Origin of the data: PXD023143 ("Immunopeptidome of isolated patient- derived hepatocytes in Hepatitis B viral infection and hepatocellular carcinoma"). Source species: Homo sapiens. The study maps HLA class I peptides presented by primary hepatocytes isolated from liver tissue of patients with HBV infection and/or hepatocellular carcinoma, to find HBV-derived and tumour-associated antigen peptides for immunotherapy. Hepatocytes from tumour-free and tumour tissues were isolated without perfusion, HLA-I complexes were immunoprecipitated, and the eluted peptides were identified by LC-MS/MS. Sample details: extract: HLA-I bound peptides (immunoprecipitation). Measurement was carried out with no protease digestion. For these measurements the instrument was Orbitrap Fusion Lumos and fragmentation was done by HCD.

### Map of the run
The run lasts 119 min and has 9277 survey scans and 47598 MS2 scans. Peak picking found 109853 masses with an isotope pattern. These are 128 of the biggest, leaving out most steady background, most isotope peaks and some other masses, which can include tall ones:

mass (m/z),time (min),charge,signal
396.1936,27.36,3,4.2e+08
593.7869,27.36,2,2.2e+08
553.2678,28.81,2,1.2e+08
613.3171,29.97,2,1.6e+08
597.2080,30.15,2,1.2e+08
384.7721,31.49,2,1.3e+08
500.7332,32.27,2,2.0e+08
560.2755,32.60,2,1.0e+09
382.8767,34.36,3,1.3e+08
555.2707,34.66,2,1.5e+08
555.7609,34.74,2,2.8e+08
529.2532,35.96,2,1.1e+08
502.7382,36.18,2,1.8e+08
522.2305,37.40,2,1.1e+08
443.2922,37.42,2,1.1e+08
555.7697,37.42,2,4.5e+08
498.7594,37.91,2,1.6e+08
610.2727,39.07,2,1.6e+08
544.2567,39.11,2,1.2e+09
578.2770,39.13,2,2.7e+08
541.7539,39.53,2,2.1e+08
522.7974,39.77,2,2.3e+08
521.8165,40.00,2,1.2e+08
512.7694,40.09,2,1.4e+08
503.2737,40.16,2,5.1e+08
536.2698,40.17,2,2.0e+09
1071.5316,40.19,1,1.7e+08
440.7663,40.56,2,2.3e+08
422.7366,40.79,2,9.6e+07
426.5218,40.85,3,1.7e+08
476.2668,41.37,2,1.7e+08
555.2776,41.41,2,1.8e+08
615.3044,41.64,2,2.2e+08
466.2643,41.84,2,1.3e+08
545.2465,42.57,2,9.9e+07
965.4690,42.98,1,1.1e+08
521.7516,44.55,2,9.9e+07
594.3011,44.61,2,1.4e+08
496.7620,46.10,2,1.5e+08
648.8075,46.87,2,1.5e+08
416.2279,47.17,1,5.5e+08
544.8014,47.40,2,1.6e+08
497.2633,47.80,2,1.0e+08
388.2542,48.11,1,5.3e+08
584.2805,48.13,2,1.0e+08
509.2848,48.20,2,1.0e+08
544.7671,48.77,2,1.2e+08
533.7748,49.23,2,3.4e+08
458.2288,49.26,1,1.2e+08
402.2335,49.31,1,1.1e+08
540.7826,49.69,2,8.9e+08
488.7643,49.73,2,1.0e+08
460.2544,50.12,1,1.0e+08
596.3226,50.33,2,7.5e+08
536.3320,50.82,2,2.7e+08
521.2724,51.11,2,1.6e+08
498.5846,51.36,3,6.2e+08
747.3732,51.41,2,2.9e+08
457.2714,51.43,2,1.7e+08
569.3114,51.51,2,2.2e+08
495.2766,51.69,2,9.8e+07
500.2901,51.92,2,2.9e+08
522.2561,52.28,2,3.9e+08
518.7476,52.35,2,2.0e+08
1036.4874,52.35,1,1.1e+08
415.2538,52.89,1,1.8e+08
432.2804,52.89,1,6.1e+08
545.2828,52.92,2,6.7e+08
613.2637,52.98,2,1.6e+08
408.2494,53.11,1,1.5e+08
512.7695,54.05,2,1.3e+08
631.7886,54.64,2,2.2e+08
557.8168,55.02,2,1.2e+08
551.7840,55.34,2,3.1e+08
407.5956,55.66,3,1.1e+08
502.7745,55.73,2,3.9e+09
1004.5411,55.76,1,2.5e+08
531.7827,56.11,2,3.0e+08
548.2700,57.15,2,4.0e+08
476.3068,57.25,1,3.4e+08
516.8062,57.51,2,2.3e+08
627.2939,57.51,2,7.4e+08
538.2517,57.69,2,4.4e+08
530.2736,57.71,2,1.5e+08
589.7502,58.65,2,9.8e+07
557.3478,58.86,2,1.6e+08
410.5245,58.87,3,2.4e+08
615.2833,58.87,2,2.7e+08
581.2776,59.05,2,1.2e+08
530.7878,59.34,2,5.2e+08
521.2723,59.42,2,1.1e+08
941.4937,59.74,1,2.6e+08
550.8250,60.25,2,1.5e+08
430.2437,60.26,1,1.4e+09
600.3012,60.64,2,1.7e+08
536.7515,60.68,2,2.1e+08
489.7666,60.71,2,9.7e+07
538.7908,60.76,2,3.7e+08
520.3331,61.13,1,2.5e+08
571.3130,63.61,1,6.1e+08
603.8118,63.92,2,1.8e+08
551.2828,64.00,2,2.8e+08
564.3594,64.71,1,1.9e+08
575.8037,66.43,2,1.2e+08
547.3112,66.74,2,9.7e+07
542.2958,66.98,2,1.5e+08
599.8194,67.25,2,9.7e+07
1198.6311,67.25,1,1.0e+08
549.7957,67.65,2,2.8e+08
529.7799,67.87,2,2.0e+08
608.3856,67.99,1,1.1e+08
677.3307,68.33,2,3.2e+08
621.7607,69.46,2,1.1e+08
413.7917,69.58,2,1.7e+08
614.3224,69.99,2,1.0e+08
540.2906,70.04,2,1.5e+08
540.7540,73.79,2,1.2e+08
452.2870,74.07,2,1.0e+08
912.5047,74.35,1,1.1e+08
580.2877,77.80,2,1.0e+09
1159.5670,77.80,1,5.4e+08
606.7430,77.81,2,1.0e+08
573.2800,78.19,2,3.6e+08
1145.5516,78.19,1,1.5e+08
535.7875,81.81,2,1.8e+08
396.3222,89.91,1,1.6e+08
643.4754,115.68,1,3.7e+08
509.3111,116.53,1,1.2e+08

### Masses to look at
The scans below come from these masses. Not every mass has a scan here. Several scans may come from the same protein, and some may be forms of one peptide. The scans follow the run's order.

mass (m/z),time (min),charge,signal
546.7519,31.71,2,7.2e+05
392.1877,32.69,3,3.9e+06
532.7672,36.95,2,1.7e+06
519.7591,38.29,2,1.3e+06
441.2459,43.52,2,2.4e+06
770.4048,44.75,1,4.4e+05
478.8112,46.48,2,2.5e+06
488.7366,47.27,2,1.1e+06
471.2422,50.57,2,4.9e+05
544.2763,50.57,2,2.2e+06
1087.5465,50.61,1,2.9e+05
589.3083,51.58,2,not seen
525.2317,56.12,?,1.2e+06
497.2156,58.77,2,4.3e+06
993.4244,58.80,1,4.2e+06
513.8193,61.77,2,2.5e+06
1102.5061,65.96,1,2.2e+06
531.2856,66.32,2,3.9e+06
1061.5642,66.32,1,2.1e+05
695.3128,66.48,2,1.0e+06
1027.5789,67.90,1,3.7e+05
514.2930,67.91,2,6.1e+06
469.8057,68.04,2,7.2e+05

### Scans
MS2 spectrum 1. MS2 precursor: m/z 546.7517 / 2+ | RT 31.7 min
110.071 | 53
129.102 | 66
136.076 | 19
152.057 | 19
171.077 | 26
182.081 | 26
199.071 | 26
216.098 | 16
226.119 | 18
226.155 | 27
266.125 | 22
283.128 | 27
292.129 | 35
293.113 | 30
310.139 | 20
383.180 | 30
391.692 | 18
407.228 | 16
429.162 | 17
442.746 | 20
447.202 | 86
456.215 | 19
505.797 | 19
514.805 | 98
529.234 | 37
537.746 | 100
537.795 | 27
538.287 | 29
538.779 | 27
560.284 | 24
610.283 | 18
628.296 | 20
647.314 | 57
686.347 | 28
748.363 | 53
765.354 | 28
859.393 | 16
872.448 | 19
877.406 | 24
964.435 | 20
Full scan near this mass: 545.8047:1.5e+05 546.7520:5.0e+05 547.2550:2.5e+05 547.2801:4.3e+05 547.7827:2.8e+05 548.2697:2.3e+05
Peak assignments: [(182.08, "y1 +Y"), (310.14, "y2 +Q"), (447.20, "y3 +H"), (560.28, "y4 +I"), (647.31, "y5 +S"), (748.36, "y6 +T"), (877.41, "y7 +E"), (964.44, "y8 +S"), (216.10, "b2 +QS"), (456.22, "b8^2"), (292.13, "y2-18"), (293.11, "y2-17"), (859.39, "y7-18"), (199.07, "b2-17"), (429.16, "b4-17"), (628.30, "b6-18"), (765.35, "b7-18"), (383.18, "b7-18^2"), (537.75, "parent-18^2"), (266.13, "internal HQ"), (110.07, "H immonium"), (136.08, "Y immonium")]
Assignment: QSETSIHQY
Chance of being right: 99%

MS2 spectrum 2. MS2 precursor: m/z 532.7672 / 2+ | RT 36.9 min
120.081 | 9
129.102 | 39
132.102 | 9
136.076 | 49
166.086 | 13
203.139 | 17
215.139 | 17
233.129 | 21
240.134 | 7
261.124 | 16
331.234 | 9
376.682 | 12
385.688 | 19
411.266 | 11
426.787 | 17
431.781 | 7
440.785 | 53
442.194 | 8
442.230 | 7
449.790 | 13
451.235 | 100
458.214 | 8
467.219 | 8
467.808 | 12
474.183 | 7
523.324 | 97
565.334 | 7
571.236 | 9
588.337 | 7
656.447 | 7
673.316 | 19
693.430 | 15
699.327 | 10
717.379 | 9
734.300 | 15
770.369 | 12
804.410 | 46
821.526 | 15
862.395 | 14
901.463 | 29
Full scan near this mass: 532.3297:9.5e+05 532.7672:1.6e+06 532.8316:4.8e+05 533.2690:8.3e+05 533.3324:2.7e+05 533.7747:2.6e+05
Peak assignments: [(132.10, "y1 +L"), (203.14, "y2 +A"), (331.23, "y3 +K"), (588.34, "y5 +QE"), (717.38, "y6 +E"), (804.41, "y7 +S"), (901.46, "y8 +P"), (451.24, "y8^2"), (261.12, "b2 +YP"), (734.30, "b6"), (862.40, "b7 +K"), (467.22, "b8^2 +A"), (442.23, "y8-18^2"), (458.21, "b8-18^2"), (233.13, "a2"), (442.19, "internal PSEQ"), (474.18, "internal SEQE"), (571.24, "internal PSEQE"), (699.33, "internal PSEQEK"), (136.08, "Y immonium")]
Assignment: YPSEQEKAL
Chance of being right: 99%

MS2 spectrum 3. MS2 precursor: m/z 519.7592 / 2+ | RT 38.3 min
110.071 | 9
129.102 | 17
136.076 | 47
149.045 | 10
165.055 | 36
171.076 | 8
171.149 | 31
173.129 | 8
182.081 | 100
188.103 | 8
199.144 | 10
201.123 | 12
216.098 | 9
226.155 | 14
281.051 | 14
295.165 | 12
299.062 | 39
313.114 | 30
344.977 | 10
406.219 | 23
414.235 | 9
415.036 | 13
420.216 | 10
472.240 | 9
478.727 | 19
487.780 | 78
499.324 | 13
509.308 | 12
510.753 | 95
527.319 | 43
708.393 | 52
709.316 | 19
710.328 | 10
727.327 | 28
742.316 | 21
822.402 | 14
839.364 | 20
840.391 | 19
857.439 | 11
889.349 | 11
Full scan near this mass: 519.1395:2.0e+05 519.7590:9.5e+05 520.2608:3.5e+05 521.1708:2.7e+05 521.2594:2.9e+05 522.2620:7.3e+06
Peak assignments: [(182.08, "y1 +Y"), (295.17, "y2 +L"), (708.39, "y6"), (216.10, "b2 +QS"), (857.44, "b8"), (313.11, "b3-18"), (727.33, "b7-17"), (420.22, "b8-18^2"), (188.10, "a2"), (510.75, "parent-18^2"), (173.13, "internal SL-28"), (201.12, "internal SL"), (226.16, "internal PK"), (414.24, "internal PKTS"), (527.32, "internal PKTSL"), (136.08, "Y immonium")]
Assignment: QSDPKTSLY
Chance of being right: 99%

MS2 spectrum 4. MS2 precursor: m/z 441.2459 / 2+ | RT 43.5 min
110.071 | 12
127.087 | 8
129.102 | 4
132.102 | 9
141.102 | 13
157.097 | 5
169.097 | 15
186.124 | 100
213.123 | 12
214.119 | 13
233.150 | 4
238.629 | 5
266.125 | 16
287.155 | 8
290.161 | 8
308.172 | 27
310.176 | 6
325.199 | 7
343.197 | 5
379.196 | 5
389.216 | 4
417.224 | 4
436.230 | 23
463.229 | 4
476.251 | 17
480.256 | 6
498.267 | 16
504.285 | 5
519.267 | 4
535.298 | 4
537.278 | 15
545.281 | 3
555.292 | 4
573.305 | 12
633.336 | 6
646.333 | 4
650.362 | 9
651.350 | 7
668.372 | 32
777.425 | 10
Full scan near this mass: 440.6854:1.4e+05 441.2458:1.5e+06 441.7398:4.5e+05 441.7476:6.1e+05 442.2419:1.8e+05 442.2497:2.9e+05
Peak assignments: [(132.10, "y1 +L"), (233.15, "y2 +T"), (498.27, "y4 +HQ"), (668.37, "y6 +GL"), (214.12, "b2 +NV"), (343.20, "y3-18"), (480.26, "y4-18"), (650.36, "y6-18"), (651.35, "y6-17"), (186.12, "a2"), (129.10, "internal VG-28"), (157.10, "internal VG"), (266.13, "internal HQ"), (308.17, "internal GLH"), (436.23, "internal GLHQ"), (110.07, "H immonium")]
Assignment: NVGLHQTL
Chance of being right: 99%

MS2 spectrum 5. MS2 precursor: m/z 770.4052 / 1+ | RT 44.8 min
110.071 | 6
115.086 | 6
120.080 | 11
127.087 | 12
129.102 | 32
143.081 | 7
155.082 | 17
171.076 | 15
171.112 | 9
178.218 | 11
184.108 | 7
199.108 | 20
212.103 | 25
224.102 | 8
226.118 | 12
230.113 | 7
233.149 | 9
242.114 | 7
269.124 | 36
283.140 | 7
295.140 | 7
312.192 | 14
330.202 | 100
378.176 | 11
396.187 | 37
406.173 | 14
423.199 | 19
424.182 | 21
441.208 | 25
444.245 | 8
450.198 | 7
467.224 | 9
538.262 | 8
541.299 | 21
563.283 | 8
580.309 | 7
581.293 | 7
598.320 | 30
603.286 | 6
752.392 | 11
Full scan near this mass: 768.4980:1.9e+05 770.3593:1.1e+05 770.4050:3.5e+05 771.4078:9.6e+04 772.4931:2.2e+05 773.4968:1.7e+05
Peak assignments: [(233.15, "y2 +TL"), (330.20, "y3 +P"), (444.25, "y4 +N"), (541.30, "y5 +P"), (598.32, "y6 +G"), (230.11, "b3 +TAG"), (441.21, "b5 +PN"), (538.26, "b6 +P"), (312.19, "y3-18"), (580.31, "y6-18"), (581.29, "y6-17"), (423.20, "b5-18"), (424.18, "b5-17"), (752.39, "parent-18"), (127.09, "internal GP-28"), (155.08, "internal GP"), (171.11, "internal PT-28"), (184.11, "internal PN-28"), (199.11, "internal PT"), (212.10, "internal PN"), (226.12, "internal AGP"), (269.12, "internal GPN")]
Assignment: TAGPNPTL
Chance of being right: 99%

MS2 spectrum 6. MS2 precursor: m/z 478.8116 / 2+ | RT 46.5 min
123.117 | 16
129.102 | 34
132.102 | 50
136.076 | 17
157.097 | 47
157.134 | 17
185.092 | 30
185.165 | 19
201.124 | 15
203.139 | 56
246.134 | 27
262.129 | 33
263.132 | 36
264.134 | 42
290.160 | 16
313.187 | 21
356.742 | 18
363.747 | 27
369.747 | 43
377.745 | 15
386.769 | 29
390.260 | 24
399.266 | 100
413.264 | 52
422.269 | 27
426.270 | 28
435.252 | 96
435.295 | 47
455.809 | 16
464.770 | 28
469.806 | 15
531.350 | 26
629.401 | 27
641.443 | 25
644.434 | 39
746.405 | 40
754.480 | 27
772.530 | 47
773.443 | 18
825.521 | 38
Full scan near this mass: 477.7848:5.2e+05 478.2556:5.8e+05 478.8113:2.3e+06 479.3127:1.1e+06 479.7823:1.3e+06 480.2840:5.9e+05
Peak assignments: [(132.10, "y1 +I"), (203.14, "y2 +A"), (531.35, "y5 +KSL"), (644.43, "y6 +I"), (772.53, "y7 +K"), (386.77, "y7^2"), (435.30, "y8^2 +P"), (185.09, "b2 +SP"), (313.19, "b3 +K"), (426.27, "b4 +I"), (754.48, "b7 +KSL"), (377.75, "b7^2"), (825.52, "b8 +A"), (413.26, "b8^2"), (157.10, "a2"), (469.81, "parent-18^2"), (201.12, "internal SL")]
Assignment: SPKIKSLAI
Chance of being right: 99%

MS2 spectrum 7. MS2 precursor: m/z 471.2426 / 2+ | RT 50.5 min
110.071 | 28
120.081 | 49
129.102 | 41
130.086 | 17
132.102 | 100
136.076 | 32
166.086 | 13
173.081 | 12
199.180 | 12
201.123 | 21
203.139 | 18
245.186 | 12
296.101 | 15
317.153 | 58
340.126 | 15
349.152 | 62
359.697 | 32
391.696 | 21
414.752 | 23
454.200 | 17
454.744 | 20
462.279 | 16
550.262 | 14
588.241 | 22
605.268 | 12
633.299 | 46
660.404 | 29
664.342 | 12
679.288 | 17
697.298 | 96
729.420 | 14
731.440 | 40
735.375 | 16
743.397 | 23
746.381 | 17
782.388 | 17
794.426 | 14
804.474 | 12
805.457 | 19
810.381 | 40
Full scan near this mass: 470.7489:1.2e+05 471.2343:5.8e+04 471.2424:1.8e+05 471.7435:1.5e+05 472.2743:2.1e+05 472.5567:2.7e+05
Peak assignments: [(132.10, "y1 +L"), (245.19, "y2 +I"), (697.30, "b6"), (349.15, "b6^2"), (810.38, "b7 +I"), (633.30, "b6-64"), (679.29, "b6-18"), (746.38, "b7-64"), (782.39, "a7"), (340.13, "internal HSD"), (550.26, "internal PIHSD"), (110.07, "H immonium")]
Assignment: M(ox)PIHSDIL
Chance of being right: 40%
Also possible: DLEHAMLL (prob. 40%); ETRYM(ox)LL (prob. 5%)
More than one peptide fits the precursor and some of the fragments.

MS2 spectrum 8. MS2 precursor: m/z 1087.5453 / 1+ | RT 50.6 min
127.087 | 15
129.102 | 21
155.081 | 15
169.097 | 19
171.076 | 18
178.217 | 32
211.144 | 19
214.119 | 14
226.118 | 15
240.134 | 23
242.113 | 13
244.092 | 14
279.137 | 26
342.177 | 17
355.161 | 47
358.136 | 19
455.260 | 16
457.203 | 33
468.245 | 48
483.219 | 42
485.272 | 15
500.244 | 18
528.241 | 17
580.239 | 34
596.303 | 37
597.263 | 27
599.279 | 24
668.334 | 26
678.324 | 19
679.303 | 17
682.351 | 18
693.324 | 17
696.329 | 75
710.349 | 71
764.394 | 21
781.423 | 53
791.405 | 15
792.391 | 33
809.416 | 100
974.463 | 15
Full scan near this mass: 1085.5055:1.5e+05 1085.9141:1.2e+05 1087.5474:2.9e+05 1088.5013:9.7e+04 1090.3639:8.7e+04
Peak assignments: [(279.14, "y2 +IM(ox)"), (974.46, "y9"), (211.14, "b2 +LP"), (468.25, "b5 +AAD"), (596.30, "b6 +Q"), (710.35, "b7 +N"), (809.42, "b8 +V"), (693.32, "b7-17"), (791.41, "b8-18"), (792.39, "b8-17"), (682.35, "a7"), (781.42, "a8"), (240.13, "internal PAA"), (342.18, "internal QNV"), (355.16, "internal PAAD"), (358.14, "internal DQN"), (455.26, "internal QNVI"), (457.20, "internal DQNV"), (483.22, "internal PAADQ"), (597.26, "internal PAADQN")]
Assignment: LPAADQNVIM(ox)
Chance of being right: 99%

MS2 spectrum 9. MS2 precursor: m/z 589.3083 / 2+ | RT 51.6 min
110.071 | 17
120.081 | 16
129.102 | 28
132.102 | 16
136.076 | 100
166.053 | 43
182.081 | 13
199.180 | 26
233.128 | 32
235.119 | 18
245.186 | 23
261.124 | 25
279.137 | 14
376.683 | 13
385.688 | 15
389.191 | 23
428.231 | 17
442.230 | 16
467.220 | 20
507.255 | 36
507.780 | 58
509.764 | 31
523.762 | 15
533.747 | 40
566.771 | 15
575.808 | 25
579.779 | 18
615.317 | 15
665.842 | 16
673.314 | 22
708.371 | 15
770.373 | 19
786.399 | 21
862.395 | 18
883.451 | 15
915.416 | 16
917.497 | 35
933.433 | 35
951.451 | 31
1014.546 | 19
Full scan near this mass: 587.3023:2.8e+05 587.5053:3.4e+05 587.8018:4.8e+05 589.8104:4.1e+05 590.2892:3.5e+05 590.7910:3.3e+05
Compared with scan 2, this peptide measures about 113.08 Da heavier. The peaks in common include that scan's b2, b7, b8^2 and y1. Moved by the same mass, divided by the ion's charge: scan 2's y7 to 917.50 (y8 here), y8 to 1014.55 (y9 here), y8^2 to 507.78 (y9^2 here).
Peak assignments: [(132.10, "y1 +L"), (245.19, "y2 +L"), (917.50, "y8"), (1014.55, "y9 +P"), (507.78, "y9^2"), (261.12, "b2 +YP"), (862.40, "b7"), (933.43, "b8 +A"), (467.22, "b8^2"), (523.76, "b9^2 +L"), (915.42, "b8-18"), (233.13, "a2"), (136.08, "Y immonium")]
Assignment: YPSEQEKALL
Chance of being right: 99%

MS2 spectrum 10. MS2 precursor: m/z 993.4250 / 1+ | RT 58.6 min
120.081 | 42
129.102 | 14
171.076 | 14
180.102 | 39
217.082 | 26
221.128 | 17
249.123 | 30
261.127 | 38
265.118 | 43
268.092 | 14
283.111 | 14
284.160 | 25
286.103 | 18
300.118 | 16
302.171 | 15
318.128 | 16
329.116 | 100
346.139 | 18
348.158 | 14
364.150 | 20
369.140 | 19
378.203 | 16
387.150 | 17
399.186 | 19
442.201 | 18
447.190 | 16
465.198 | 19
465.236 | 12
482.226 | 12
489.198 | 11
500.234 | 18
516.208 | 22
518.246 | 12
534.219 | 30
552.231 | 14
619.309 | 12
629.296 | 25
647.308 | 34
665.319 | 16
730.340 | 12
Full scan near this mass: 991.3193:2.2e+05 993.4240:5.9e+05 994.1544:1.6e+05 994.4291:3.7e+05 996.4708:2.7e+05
Peak assignments: [(329.12, "y2 +M(ox)Y"), (442.20, "y3 +L"), (249.12, "b2 +FT"), (364.15, "b3 +D"), (465.20, "b4 +T"), (552.23, "b5 +S"), (665.32, "b6 +L"), (265.12, "y2-64"), (378.20, "y3-64"), (465.24, "y4-64"), (447.19, "b4-18"), (534.22, "b5-18"), (647.31, "b6-18"), (221.13, "a2"), (217.08, "internal TD"), (261.13, "internal LM(ox)"), (284.16, "internal TSL-18"), (300.12, "internal TDT-18"), (302.17, "internal TSL"), (318.13, "internal TDT"), (348.16, "internal SLM(ox)"), (120.08, "F immonium")]
Assignment: FTDTSLM(ox)Y
Chance of being right: 99%

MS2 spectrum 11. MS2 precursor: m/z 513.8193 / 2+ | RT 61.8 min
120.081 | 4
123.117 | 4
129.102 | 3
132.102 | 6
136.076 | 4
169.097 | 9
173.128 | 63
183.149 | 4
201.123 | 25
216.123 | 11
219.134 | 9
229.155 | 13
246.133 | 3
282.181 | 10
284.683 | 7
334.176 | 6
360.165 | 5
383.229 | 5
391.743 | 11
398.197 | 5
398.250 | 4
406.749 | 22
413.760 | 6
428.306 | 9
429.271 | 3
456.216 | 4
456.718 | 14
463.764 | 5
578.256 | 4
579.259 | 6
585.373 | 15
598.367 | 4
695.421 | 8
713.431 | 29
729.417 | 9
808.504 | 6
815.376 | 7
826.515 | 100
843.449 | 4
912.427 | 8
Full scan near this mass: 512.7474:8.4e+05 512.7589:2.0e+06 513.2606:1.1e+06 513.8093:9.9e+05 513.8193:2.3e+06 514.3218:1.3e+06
Peak assignments: [(132.10, "y1 +L"), (219.13, "y2 +S"), (429.27, "y4 +PL"), (585.37, "y5 +R"), (713.43, "y6 +Q"), (826.52, "y7 +L"), (413.76, "y7^2"), (201.12, "b2 +TV"), (598.37, "b5 +LQR"), (695.42, "b6 +P"), (808.50, "b7 +L"), (173.13, "a2"), (398.25, "internal LQR")]
Assignment: TVLQRPLSL
Chance of being right: 70%
Also possible: SILQRPLSL (prob. 25%)
More than one peptide fits the precursor and some of the fragments.

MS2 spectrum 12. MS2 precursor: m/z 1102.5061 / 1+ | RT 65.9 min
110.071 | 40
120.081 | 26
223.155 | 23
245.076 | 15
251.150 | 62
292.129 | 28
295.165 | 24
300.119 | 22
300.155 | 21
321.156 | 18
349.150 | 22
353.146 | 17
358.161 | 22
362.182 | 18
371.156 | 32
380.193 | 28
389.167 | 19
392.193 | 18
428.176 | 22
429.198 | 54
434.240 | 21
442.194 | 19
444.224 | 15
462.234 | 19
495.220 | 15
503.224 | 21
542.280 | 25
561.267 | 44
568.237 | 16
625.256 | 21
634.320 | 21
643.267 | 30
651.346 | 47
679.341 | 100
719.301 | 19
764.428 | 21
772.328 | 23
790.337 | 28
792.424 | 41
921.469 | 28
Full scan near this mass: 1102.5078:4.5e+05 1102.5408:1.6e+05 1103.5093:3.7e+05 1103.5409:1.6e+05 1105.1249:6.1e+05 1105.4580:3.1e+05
Peak assignments: [(295.17, "y2 +LY"), (389.17, "b4"), (442.19, "b5-18"), (643.27, "b8-18"), (790.34, "b9-18"), (120.08, "F immonium")]
Assignment: ASETAGSGFLY
Chance of being right: 60%

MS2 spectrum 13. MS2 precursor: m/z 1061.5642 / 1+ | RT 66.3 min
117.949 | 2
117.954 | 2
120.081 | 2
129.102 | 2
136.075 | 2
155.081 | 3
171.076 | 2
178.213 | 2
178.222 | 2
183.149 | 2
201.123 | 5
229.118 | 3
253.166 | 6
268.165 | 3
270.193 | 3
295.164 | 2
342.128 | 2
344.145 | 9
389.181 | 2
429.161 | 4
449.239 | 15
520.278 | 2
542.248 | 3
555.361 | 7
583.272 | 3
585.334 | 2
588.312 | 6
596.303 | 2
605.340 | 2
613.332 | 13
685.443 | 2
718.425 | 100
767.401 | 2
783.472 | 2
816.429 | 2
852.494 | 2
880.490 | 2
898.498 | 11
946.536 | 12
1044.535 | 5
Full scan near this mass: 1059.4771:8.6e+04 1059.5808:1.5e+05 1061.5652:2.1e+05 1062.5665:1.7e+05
Peak assignments: [(295.16, "y2 +LY"), (449.24, "y4 +PG"), (605.34, "y5 +R"), (718.43, "y6 +I"), (946.54, "y8 +ID"), (229.12, "b2 +DI"), (344.15, "b3 +D"), (613.33, "b5 +IR"), (767.40, "b7 +PG"), (880.49, "b8 +L"), (588.31, "y5-17"), (816.43, "y7-17"), (596.30, "b5-17"), (201.12, "a2"), (585.33, "a5"), (852.49, "a8"), (1044.54, "parent-17"), (155.08, "internal PG"), (268.17, "internal PGL"), (270.19, "internal IR"), (136.08, "Y immonium")]
Assignment: DIDIRPGLY
Chance of being right: 99%

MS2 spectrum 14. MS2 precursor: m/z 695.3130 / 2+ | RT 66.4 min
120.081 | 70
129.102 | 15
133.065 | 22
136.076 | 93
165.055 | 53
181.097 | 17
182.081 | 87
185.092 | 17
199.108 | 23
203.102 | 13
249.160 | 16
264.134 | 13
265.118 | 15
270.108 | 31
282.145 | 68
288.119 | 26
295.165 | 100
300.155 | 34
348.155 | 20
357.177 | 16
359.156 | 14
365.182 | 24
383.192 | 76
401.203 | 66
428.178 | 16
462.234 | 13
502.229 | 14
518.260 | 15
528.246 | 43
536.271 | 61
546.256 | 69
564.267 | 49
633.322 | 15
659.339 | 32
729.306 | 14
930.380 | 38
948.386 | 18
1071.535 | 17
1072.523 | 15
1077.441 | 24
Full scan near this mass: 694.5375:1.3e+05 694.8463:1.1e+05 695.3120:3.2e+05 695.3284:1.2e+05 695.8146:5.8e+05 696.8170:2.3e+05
Peak assignments: [(182.08, "y1 +Y"), (295.17, "y2 +L"), (288.12, "b3 +ASE"), (359.16, "b4 +A"), (948.39, "b11"), (270.11, "b3-18"), (428.18, "b5-18"), (729.31, "b8-18"), (930.38, "b11-18"), (1077.44, "b12-18"), (120.08, "F immonium"), (136.08, "Y immonium")]
Assignment: ASEASETAGSGFLY
Chance of being right: 90%

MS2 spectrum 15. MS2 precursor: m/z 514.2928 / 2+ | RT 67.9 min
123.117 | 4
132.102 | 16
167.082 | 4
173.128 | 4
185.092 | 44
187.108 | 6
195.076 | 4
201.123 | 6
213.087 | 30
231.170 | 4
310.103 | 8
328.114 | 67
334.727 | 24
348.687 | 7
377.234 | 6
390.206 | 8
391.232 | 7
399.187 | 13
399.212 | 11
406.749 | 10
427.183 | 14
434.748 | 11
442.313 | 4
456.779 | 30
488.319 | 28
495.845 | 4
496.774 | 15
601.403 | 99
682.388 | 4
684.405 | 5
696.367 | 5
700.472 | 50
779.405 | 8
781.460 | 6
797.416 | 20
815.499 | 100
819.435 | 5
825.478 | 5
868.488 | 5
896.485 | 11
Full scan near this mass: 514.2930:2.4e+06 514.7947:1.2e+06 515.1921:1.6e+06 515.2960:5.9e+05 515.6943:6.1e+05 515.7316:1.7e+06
Peak assignments: [(132.10, "y1 +L"), (231.17, "y2 +V"), (488.32, "y4 +RT"), (601.40, "y5 +I"), (700.47, "y6 +V"), (815.50, "y7 +D"), (456.78, "y8^2 +P"), (213.09, "b2 +DP"), (328.11, "b3 +D"), (427.18, "b4 +V"), (696.37, "b6 +IR"), (348.69, "b6^2"), (797.42, "b7 +T"), (399.21, "b7^2"), (896.49, "b8 +V"), (195.08, "b2-18"), (310.10, "b3-18"), (779.41, "b7-18"), (390.21, "b7-18^2"), (185.09, "a2"), (399.19, "a4"), (868.49, "a8"), (173.13, "internal TV-28"), (201.12, "internal TV"), (682.39, "internal PDVIRT")]
Assignment: DPDVIRTVL
Chance of being right: 99%

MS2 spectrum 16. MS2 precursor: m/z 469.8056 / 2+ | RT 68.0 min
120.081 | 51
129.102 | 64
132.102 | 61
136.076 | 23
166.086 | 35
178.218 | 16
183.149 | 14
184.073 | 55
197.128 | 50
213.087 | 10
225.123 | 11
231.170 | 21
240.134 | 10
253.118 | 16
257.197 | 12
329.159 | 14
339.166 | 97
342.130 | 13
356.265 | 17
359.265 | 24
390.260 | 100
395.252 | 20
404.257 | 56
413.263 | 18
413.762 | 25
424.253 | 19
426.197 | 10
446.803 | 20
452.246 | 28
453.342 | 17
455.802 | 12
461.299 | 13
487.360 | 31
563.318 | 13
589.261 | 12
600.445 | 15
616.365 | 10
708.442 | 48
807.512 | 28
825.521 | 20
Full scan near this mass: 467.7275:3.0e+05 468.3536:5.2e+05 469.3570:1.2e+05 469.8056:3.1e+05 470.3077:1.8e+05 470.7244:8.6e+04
Peak assignments: [(132.10, "y1 +L"), (231.17, "y2 +V"), (359.27, "y3 +K"), (487.36, "y4 +K"), (600.45, "y5 +L"), (225.12, "b2 +(pyro)-QL"), (339.17, "b3 +N"), (452.25, "b4 +L"), (708.44, "b6 +KK"), (807.51, "b7 +V"), (404.26, "b7^2"), (563.32, "b5-17"), (395.25, "b7-18^2"), (197.13, "a2"), (424.25, "a4"), (257.20, "internal KK"), (356.27, "internal KKV")]
Assignment: (pyro)-QLNLKKVL
Chance of being right: 99%

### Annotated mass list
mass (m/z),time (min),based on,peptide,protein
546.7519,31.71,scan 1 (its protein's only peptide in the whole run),QSETSIHQY,STRADB (rests on one peptide)
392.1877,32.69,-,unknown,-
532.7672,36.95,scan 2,YPSEQEKAL,TGIF1
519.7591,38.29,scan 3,QSDPKTSLY,IBTK
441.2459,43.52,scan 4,NVGLHQTL,TPM4
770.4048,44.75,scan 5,TAGPNPTL,TGIF1
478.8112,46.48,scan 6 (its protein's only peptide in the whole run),SPKIKSLAI,ATR (rests on one peptide)
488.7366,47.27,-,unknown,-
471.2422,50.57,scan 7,M(ox)PIHSDIL (only a guess),"IBTK, if the peptide is right"
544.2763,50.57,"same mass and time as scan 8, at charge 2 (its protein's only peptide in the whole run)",LPAADQNVIM(ox),NCKIPSD (rests on one peptide)
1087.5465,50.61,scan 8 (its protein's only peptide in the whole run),LPAADQNVIM(ox),NCKIPSD (rests on one peptide)
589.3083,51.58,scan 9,YPSEQEKALL,TGIF1
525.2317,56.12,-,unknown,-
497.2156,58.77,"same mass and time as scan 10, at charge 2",FTDTSLM(ox)Y,TGIF1
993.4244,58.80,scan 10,FTDTSLM(ox)Y,TGIF1
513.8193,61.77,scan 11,TVLQRPLSL (uncertain),"UPF1, if the peptide is right"
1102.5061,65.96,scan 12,ASETAGSGFLY (uncertain),"USP32, if the peptide is right"
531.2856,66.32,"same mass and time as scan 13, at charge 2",DIDIRPGLY,ACTL6A (or a close relative)
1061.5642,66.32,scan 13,DIDIRPGLY,ACTL6A (or a close relative)
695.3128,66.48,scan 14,ASEASETAGSGFLY,USP32
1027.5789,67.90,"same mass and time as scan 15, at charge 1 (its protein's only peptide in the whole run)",DPDVIRTVL,CYP3A5 (rests on one peptide)
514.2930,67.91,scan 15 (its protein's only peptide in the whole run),DPDVIRTVL,CYP3A5 (rests on one peptide)
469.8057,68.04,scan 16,(pyro)-QLNLKKVL,IBTK

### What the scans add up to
- Scans 2, 5, 9 and 10: 4 peptides of Homeobox protein TGIF1 (TGIF1, Q15583). These scans cover residues 191-200, 274-281 and 337-344 of its 401 residues.
- Scans 3 and 16: 2 peptides of Inhibitor of Bruton tyrosine kinase (IBTK, Q9P2D0). These scans cover residues 376-383 and 528-536 of its 1353 residues. Scan 7 may belong here too.